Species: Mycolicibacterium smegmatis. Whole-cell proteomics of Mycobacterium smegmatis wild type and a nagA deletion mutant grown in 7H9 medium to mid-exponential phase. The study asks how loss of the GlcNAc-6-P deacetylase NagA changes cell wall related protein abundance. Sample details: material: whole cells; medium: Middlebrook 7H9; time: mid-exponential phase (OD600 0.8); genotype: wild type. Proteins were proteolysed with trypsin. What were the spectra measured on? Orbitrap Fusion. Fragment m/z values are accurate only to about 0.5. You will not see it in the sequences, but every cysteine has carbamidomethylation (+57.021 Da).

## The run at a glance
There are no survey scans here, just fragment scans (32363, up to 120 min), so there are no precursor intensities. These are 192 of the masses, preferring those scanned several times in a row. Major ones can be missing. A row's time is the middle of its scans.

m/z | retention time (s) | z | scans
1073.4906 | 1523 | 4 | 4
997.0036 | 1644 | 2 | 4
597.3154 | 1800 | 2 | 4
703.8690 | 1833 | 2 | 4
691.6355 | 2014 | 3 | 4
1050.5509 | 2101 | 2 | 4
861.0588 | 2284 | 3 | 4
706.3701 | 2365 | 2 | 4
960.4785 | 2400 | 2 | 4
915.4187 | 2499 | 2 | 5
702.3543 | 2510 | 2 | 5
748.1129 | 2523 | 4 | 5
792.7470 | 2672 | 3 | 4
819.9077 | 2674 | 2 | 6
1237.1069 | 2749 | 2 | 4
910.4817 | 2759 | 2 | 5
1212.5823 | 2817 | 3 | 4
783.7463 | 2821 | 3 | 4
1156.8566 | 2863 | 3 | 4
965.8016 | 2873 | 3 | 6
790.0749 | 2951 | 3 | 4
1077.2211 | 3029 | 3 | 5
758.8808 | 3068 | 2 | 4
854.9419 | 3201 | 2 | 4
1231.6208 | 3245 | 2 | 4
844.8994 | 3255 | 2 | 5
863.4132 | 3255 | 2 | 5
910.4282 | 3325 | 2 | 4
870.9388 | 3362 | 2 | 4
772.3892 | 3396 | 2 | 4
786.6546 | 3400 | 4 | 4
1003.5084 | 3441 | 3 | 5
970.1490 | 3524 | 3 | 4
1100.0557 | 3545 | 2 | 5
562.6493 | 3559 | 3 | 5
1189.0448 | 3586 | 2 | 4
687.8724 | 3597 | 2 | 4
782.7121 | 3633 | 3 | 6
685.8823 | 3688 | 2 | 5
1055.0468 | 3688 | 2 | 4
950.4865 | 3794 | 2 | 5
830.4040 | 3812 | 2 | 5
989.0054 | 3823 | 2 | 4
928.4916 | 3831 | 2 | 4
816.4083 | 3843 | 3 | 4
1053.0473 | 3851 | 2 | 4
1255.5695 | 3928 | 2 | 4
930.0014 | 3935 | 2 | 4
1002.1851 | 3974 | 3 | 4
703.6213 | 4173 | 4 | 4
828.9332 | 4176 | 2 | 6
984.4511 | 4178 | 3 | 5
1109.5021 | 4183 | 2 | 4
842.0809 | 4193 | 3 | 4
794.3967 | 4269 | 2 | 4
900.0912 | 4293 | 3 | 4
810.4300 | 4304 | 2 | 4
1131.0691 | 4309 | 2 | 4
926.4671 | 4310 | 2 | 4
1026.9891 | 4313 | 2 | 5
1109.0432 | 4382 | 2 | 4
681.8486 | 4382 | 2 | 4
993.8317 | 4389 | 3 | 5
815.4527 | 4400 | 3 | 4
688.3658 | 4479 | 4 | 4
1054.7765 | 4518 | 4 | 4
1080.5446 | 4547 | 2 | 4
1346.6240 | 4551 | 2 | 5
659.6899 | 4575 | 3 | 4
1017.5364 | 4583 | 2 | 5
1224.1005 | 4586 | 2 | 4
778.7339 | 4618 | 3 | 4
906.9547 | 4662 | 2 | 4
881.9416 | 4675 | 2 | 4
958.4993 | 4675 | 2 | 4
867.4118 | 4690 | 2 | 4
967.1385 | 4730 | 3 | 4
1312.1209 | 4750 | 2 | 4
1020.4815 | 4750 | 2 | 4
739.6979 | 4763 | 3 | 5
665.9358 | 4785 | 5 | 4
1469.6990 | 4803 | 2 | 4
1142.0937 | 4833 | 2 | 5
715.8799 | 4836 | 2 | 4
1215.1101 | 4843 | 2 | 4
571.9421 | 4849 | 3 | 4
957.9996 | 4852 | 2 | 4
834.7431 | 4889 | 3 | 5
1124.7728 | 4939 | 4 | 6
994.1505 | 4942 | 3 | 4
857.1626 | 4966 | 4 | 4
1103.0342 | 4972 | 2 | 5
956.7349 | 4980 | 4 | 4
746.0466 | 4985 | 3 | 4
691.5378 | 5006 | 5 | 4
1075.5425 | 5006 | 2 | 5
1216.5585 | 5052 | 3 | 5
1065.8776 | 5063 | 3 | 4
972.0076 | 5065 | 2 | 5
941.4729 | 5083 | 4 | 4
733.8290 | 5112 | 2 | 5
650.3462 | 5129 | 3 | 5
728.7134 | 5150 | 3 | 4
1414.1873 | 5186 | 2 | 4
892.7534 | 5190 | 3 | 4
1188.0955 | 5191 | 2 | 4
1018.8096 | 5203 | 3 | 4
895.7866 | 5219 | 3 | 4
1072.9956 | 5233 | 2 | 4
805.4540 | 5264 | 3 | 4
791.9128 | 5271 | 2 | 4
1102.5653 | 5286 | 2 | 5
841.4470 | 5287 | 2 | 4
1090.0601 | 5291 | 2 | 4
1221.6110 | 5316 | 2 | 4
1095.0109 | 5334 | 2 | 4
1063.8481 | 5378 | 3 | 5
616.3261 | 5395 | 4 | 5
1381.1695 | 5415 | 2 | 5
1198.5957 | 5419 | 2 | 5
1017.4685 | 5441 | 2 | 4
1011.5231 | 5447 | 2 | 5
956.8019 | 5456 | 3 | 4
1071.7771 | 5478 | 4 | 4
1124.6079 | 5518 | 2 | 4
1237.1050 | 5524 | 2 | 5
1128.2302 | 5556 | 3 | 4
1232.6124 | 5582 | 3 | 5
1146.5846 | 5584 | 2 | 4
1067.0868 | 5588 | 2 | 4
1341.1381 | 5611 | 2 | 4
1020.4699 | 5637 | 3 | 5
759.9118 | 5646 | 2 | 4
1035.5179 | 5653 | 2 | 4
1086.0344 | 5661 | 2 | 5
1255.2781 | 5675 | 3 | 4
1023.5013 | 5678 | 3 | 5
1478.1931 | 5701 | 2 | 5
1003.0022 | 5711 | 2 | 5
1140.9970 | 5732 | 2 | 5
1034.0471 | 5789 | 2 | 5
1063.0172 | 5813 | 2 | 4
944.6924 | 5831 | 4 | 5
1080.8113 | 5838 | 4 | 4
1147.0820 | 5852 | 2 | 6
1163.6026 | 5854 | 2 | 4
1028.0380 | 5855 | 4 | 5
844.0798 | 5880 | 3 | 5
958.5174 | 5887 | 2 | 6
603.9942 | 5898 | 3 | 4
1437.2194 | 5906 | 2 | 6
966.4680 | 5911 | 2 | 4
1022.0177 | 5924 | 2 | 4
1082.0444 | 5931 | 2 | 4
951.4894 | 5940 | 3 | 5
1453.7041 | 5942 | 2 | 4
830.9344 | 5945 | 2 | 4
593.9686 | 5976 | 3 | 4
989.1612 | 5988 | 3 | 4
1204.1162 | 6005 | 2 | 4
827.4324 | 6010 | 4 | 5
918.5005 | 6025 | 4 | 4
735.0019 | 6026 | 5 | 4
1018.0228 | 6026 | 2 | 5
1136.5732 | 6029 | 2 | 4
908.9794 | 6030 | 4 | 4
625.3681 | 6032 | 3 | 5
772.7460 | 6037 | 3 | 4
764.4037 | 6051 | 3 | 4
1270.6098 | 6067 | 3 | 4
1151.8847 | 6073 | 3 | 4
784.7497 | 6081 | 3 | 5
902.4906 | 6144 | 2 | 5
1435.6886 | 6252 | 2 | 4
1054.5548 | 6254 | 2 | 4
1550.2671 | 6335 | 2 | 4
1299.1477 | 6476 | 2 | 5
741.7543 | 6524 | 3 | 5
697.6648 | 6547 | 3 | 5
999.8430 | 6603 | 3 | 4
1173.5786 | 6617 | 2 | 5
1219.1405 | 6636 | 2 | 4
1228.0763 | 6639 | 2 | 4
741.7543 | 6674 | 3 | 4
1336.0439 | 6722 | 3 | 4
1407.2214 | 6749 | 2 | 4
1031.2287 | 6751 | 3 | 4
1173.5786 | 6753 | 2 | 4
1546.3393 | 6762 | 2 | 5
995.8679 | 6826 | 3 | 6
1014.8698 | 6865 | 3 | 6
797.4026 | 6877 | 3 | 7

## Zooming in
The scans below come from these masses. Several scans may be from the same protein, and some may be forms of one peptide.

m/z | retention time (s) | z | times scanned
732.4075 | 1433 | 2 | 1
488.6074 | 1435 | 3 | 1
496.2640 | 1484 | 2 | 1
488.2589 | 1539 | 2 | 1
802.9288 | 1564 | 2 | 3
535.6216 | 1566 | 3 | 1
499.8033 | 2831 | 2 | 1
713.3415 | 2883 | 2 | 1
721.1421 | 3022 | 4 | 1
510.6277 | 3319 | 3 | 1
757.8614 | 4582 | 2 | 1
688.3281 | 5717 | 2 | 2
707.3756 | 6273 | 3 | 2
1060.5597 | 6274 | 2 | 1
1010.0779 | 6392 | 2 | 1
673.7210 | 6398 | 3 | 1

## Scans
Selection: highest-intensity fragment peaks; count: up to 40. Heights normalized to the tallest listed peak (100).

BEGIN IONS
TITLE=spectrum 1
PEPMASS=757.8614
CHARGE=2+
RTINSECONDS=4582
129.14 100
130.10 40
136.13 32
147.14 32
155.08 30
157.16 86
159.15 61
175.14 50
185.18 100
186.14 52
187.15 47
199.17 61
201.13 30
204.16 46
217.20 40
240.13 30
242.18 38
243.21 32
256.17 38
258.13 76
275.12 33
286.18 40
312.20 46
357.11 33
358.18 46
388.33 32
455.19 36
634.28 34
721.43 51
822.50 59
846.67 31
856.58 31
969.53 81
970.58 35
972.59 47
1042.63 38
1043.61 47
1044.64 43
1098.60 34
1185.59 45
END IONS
Interpretation: ESLSEFTSAVAMSR (confidence 0.99)
Peaks accounted for: [(157.16, "y1-H2O"), (969.53, "y9"), (199.17, "b2-H2O"), (822.50, "y8"), (721.43, "y7"), (175.14, "y1"), (312.20, "b3-H2O"), (1185.59, "y11"), (217.20, "b2"), (970.58, "y9 isotope"), (1098.60, "y10"), (634.28, "y6")]

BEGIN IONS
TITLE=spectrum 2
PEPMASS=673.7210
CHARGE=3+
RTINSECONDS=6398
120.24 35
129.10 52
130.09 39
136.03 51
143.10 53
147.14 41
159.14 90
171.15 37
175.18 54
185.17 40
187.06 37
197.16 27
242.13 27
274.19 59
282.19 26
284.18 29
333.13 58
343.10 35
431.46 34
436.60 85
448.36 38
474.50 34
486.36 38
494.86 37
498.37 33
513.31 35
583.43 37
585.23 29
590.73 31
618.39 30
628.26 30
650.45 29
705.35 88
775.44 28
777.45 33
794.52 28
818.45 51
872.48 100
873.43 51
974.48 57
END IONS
Interpretation: AAEAIGIPVTGIDLLVPDVR (confidence 0.90)
Peaks accounted for: [(274.19, "y2"), (974.48, "y19++"), (175.18, "y1"), (143.10, "b2"), (486.36, "y4"), (343.10, "b4"), (513.31, "b6"), (284.18, "y5-H2O++"), (585.23, "y5"), (794.52, "y7-NH3 or a9")]

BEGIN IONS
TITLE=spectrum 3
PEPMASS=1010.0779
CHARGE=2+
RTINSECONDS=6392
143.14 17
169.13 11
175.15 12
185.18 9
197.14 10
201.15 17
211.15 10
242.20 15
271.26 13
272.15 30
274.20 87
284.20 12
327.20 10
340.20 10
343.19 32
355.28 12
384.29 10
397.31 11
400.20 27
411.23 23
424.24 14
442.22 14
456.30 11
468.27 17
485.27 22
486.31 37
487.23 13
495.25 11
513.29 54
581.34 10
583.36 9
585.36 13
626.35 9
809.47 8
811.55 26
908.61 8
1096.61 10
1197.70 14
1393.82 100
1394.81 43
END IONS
Same neutral mass as scan 2, at another charge and at about the same time. Recurring here: scan 2's b2, b4, b6, y1, y2, y4 and y5.
Interpretation: AAEAIGIPVTGIDLLVPDVR (confidence 0.99)
Peaks accounted for: [(1393.82, "y13"), (274.20, "y2"), (513.29, "b6"), (1394.81, "y13 isotope"), (486.31, "y4"), (343.19, "b4"), (272.15, "b3"), (811.55, "y7"), (485.27, "a6"), (468.27, "y4-H2O"), (143.14, "b2"), (1197.70, "y11"), (585.36, "y5"), (487.23, "y4 isotope"), (175.15, "y1"), (456.30, "b5"), (495.25, "b6-H2O"), (1096.61, "y10"), (626.35, "b7"), (908.61, "y8-H2O")]

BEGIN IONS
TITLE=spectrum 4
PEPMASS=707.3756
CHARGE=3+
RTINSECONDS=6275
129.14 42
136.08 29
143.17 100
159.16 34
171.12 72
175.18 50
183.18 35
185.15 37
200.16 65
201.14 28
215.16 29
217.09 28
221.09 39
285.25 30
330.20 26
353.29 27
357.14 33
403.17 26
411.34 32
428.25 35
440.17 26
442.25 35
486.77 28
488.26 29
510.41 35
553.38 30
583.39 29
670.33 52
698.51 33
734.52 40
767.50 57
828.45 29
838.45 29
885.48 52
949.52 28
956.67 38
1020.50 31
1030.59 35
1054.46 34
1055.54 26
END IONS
Interpretation: TGSLELPLAALSEAGAEVYTK (confidence 0.90)
Peaks accounted for: [(767.50, "y7"), (129.14, "y1-H2O"), (510.41, "y4"), (159.16, "b2"), (1054.46, "y10"), (698.51, "b7"), (411.34, "y3"), (136.08, "imm. Y"), (488.26, "b5"), (583.39, "b6-H2O"), (838.45, "y8"), (949.52, "y9-H2O"), (1055.54, "y10 isotope")]

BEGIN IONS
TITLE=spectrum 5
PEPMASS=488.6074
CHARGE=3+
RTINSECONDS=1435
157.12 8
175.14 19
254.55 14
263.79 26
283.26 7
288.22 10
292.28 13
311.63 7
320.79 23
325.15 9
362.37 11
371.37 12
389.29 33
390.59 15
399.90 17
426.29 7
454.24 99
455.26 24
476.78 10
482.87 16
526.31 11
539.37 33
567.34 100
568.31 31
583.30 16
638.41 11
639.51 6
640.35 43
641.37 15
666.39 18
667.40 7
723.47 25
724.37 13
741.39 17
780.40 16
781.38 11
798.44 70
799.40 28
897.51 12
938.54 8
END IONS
Interpretation: RPAEIVGTGGHTIR (confidence 0.99)
Peaks accounted for: [(567.34, "b5"), (454.24, "b4"), (798.44, "y8"), (640.35, "y6"), (389.29, "y3"), (539.37, "a5"), (568.31, "b5 isotope"), (799.40, "y8 isotope"), (263.79, "y4++"), (723.47, "b7"), (455.26, "b4 isotope"), (320.79, "y6++"), (175.14, "y1"), (666.39, "b6"), (741.39, "y7"), (399.90, "y8++"), (583.30, "y5"), (780.40, "y8-H2O"), (482.87, "prec-H2O+++"), (641.37, "y6 isotope"), (724.37, "b7 isotope"), (292.28, "y5++"), (897.51, "y9"), (371.37, "y7++"), (526.31, "y4"), (362.37, "b7++ or y7-H2O++"), (638.41, "a6"), (288.22, "y2"), (325.15, "b3"), (157.12, "y1-H2O"), (938.54, "b10"), (667.40, "b6 isotope"), (426.29, "a4"), (283.26, "y5-H2O++")]

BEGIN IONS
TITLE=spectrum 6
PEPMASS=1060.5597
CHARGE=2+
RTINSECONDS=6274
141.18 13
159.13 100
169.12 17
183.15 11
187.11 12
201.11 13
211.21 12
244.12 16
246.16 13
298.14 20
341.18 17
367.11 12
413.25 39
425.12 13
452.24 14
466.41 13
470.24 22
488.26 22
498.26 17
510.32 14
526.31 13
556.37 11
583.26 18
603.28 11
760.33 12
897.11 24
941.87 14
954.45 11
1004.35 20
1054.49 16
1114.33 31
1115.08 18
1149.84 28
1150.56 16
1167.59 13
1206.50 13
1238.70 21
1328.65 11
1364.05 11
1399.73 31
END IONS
The same neutral mass as scan 4, in a different charge state and at about the same time. The peaks in common include that scan's b2, b5, y4 and y10.
Interpretation: TGSLELPLAALSEAGAEVYTK (confidence 0.90)
Peaks accounted for: [(159.13, "b2"), (488.26, "b5"), (470.24, "b5-H2O"), (1238.70, "y12"), (583.26, "b6-H2O"), (341.18, "b4-H2O"), (1150.56, "y11-NH3"), (1054.49, "y10"), (510.32, "y4"), (141.18, "b2-H2O"), (246.16, "b3"), (1167.59, "y11")]

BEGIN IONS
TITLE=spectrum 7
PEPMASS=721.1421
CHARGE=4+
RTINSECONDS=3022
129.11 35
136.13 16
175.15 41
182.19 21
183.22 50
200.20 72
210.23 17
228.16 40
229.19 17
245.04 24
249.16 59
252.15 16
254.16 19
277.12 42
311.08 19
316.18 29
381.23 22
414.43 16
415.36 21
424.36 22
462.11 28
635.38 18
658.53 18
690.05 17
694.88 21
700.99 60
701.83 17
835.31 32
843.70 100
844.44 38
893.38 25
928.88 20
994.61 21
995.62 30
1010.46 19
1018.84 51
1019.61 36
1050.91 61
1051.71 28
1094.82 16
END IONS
Interpretation: QVIGLGTIPM[Oxidation]AVPHTRPVNLTAHSNNK (confidence 0.90)
Peaks accounted for: [(843.70, "y15++"), (200.20, "a2"), (1050.91, "y19++"), (700.99, "y19+++"), (228.16, "b2"), (844.44, "b16++"), (129.11, "y1-H2O"), (462.11, "y4"), (893.38, "y16++ or b17++"), (381.23, "b4-NH3"), (928.88, "y17++"), (210.23, "b2-H2O")]

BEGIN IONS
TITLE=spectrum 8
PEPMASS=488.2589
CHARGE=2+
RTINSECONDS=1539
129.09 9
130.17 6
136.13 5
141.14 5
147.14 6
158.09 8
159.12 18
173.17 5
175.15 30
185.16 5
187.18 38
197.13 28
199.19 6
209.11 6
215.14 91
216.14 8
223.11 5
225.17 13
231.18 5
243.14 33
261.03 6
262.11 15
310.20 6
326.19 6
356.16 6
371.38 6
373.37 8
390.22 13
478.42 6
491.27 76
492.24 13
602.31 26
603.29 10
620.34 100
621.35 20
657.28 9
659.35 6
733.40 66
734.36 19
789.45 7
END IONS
Interpretation: ELIETQSR (confidence 0.99)
Peaks accounted for: [(620.34, "y5"), (215.14, "a2"), (491.27, "y4"), (733.40, "y6"), (243.14, "b2"), (175.15, "y1"), (602.31, "y5-H2O"), (621.35, "y5 isotope"), (734.36, "y6 isotope"), (262.11, "y2"), (390.22, "y3"), (492.24, "y4 isotope"), (225.17, "b2-H2O"), (158.09, "y1-NH3"), (356.16, "b3")]

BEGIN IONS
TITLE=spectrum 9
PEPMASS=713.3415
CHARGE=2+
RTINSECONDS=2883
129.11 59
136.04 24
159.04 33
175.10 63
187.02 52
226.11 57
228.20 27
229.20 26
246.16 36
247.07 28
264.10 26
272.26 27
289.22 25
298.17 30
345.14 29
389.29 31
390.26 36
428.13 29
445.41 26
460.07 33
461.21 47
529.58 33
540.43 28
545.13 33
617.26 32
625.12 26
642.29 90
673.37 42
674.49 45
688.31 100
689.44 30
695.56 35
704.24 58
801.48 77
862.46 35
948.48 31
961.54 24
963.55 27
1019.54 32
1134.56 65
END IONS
Interpretation: QYDAFIAAQENR (confidence 0.99)
Peaks accounted for: [(688.31, "y6"), (801.48, "y7"), (1134.56, "y10"), (175.10, "y1"), (704.24, "prec-H2O++"), (461.21, "b4-NH3"), (460.07, "b4-H2O"), (617.26, "y5"), (1019.54, "y9"), (948.48, "y8"), (689.44, "y6 isotope"), (345.14, "y6++"), (264.10, "a2"), (625.12, "b5"), (289.22, "y2"), (136.04, "imm. Y")]

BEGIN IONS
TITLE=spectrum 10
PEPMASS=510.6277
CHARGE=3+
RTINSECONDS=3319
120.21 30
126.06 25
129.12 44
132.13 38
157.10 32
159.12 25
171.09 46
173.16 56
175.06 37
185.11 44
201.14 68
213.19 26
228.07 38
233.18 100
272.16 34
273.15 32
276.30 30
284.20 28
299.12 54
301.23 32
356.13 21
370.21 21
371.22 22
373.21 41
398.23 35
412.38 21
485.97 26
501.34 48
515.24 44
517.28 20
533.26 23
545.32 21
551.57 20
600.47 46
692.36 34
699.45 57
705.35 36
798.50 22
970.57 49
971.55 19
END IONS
Interpretation: FLAEVGDVVVKPTR (confidence 0.99)
Peaks accounted for: [(233.18, "a2"), (699.45, "y6"), (970.57, "y9"), (501.34, "y4"), (600.47, "y5"), (515.24, "b10++"), (373.21, "y3"), (175.06, "y1"), (692.36, "y13++"), (157.10, "y1-H2O"), (276.30, "y2"), (485.97, "y9++"), (798.50, "y7"), (356.13, "y3-NH3"), (971.55, "y9 isotope")]

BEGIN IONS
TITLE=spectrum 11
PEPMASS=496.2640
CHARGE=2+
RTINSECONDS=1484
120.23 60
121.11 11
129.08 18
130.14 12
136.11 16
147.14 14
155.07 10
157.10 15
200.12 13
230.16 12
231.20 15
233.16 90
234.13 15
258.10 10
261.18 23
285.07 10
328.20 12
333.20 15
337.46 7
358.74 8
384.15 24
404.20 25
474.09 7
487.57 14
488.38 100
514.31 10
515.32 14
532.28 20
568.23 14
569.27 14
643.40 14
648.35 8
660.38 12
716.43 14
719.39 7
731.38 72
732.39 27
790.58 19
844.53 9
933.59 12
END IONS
Interpretation: FLAQQAGEK (confidence 0.99)
Peaks accounted for: [(233.16, "a2"), (731.38, "y7"), (732.39, "y7 isotope"), (404.20, "y4"), (261.18, "b2"), (532.28, "y5"), (129.08, "y1-H2O"), (333.20, "y3"), (147.14, "y1"), (716.43, "b7"), (487.57, "prec-H2O++"), (660.38, "y6"), (514.31, "y5-H2O"), (844.53, "y8"), (358.74, "b7++")]

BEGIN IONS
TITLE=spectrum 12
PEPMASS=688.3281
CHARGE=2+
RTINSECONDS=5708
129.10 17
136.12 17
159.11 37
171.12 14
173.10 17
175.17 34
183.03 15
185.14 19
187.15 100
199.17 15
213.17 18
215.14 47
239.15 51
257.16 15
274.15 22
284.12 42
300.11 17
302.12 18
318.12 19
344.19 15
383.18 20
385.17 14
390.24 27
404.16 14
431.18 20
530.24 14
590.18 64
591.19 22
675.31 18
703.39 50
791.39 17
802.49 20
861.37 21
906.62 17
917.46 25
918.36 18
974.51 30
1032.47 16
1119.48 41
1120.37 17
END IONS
Interpretation: [Acetyl]-TISDDVIWNDR (confidence 0.99)
Peaks accounted for: [(590.18, "y4"), (239.15, "b2-H2O"), (703.39, "y5"), (1119.48, "y9"), (159.11, "imm. W"), (175.17, "y1"), (917.46, "y7"), (591.19, "y4 isotope"), (431.18, "a4"), (802.49, "y6"), (918.36, "y7 isotope"), (1120.37, "y9 isotope"), (1032.47, "y8"), (257.16, "b2"), (344.19, "b3"), (404.16, "y3")]

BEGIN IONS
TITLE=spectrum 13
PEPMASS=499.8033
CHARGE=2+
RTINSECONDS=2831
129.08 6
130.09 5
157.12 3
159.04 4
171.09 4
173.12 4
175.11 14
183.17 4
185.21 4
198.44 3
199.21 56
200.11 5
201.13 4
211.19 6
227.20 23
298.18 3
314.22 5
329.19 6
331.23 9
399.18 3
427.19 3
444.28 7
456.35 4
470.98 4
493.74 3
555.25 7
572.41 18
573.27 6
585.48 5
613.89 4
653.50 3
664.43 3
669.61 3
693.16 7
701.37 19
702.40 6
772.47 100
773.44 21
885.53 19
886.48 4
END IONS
Interpretation: LLAEQLGVR (confidence 0.99)
Peaks accounted for: [(772.47, "y7"), (199.21, "a2"), (227.20, "b2"), (773.44, "y7 isotope"), (701.37, "y6"), (885.53, "y8"), (572.41, "y5"), (175.11, "y1"), (331.23, "y3"), (444.28, "y4"), (702.40, "y6 isotope"), (573.27, "y5 isotope"), (314.22, "y3-NH3"), (886.48, "y8 isotope"), (298.18, "b3"), (157.12, "y1-H2O")]

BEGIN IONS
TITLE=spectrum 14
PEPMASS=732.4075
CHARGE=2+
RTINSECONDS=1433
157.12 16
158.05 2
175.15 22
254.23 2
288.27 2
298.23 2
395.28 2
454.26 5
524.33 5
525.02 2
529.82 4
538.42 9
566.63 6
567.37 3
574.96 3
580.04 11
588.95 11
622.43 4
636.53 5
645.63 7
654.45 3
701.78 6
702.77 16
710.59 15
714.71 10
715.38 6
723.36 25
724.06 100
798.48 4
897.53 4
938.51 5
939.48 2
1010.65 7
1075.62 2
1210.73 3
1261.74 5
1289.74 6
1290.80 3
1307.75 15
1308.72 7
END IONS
Same neutral mass as scan 5, in a different charge state and at about the same time. Shared peaks include that scan's b4, b5, b10, y1, y2, y8 and y9.
Interpretation: RPAEIVGTGGHTIR (confidence 0.99)
Peaks accounted for: [(175.15, "y1"), (157.12, "y1-H2O"), (1307.75, "y13"), (588.95, "b12++"), (580.04, "b12-H2O++"), (538.42, "b11++"), (1308.72, "y13 isotope"), (1010.65, "y10"), (454.26, "b4"), (938.51, "b10"), (1261.74, "a13"), (897.53, "y9"), (798.48, "y8"), (622.43, "y6-H2O"), (654.45, "y13++"), (1210.73, "y12"), (567.37, "b5"), (1075.62, "b11"), (939.48, "b10 isotope"), (254.23, "b2"), (288.27, "y2")]

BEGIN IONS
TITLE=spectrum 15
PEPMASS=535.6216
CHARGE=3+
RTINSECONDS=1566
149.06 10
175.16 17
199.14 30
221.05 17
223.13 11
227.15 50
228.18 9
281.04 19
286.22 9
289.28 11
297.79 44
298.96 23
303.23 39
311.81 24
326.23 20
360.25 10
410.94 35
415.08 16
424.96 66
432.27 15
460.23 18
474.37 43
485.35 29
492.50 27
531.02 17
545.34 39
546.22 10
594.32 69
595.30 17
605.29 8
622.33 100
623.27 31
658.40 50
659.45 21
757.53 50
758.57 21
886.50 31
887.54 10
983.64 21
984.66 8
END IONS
Interpretation: AREQHPEVLIEQR (confidence 0.99)
Peaks accounted for: [(622.33, "b5"), (594.32, "a5"), (424.96, "b7++"), (658.40, "y5"), (757.53, "y6"), (474.37, "b8++"), (303.23, "y2"), (545.34, "y4"), (886.50, "y7"), (623.27, "b5 isotope"), (485.35, "b4"), (492.50, "y8++"), (311.81, "b5++"), (983.64, "y8"), (758.57, "y6 isotope"), (659.45, "y5 isotope"), (460.23, "y11+++"), (175.16, "y1"), (531.02, "b9++"), (432.27, "y3"), (360.25, "b6++"), (887.54, "y7 isotope"), (546.22, "y4 isotope"), (286.22, "y2-NH3"), (605.29, "b5-NH3"), (984.66, "y8 isotope")]

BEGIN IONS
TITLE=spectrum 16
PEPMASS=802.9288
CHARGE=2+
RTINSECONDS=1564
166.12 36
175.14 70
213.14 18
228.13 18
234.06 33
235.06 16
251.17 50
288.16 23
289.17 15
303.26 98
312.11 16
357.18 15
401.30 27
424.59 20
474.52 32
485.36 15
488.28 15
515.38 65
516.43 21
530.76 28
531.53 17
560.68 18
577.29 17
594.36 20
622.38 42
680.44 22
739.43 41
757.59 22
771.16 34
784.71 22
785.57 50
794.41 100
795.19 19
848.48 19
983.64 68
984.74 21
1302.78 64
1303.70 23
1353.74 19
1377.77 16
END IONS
Same neutral mass as scan 15, in a different charge state and at about the same time. The peaks in common include scan 15's b4, b5, b8++, b9++, y1, y2, y6 and y8.
Interpretation: AREQHPEVLIEQR (confidence 0.99)
Peaks accounted for: [(794.41, "prec-H2O++"), (303.26, "y2"), (175.14, "y1"), (983.64, "y8"), (1302.78, "b11"), (622.38, "b5"), (474.52, "b8++"), (530.76, "b9++"), (1303.70, "b11 isotope"), (680.44, "y11-H2O++"), (757.59, "y6"), (984.74, "y8 isotope"), (594.36, "a5"), (848.48, "b7"), (228.13, "b2"), (1377.77, "y11"), (357.18, "b3"), (485.36, "b4")]

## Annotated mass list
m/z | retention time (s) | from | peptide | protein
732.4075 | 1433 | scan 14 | RPAEIVGTGGHTIR | Acetyltransferase, GNAT family (I7G8V0)
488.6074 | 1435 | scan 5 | RPAEIVGTGGHTIR | Acetyltransferase, GNAT family (I7G8V0)
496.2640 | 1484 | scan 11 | FLAQQAGEK | Conserved hypothetical alanine and leucine rich protein (I7G7B0)
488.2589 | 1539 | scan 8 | ELIETQSR | Acetyltransferase, GNAT family (I7G8V0)
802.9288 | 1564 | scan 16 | AREQHPEVLIEQR | Acetyltransferase, GNAT family (I7G8V0)
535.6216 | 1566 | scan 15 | AREQHPEVLIEQR | Acetyltransferase, GNAT family (I7G8V0)
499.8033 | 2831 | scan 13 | LLAEQLGVR | Conserved hypothetical alanine and leucine rich protein (I7G7B0)
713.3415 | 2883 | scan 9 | QYDAFIAAQENR | Conserved hypothetical alanine and leucine rich protein (I7G7B0)
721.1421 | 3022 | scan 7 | QVIGLGTIPM[Oxidation]AVPHTRPVNLTAHSNNK | Conserved hypothetical alanine and leucine rich protein (I7G7B0)
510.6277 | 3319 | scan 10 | FLAEVGDVVVKPTR | Acetyltransferase, GNAT family (I7G8V0)
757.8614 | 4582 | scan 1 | ESLSEFTSAVAMSR | Acetyltransferase, GNAT family (I7G8V0)
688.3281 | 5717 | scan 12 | [Acetyl]-TISDDVIWNDR | Amidinotransferase (I7FY62)
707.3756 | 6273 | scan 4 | TGSLELPLAALSEAGAEVYTK | Conserved hypothetical alanine and leucine rich protein (I7G7B0)
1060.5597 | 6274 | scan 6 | TGSLELPLAALSEAGAEVYTK | Conserved hypothetical alanine and leucine rich protein (I7G7B0)
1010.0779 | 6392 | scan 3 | AAEAIGIPVTGIDLLVPDVR | Acetyltransferase, GNAT family (I7G8V0)
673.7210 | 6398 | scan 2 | AAEAIGIPVTGIDLLVPDVR | Acetyltransferase, GNAT family (I7G8V0)

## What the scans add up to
- Scans 1, 2, 3, 5, 8, 10, 14, 15 and 16: 6 peptides of Acetyltransferase, GNAT family (MSMEI_2531, I7G8V0). These scans cover residues 341-354, 387-400, 424-436, 458-479 and 550-569 of its 621 residues.
- Scans 4, 6, 7, 9, 11 and 13: 5 peptides of Conserved hypothetical alanine and leucine rich protein (MSMEI_2678, I7G7B0). These scans cover residues 135-170, 234-254, 275-286 and 308-316 of its 348 residues.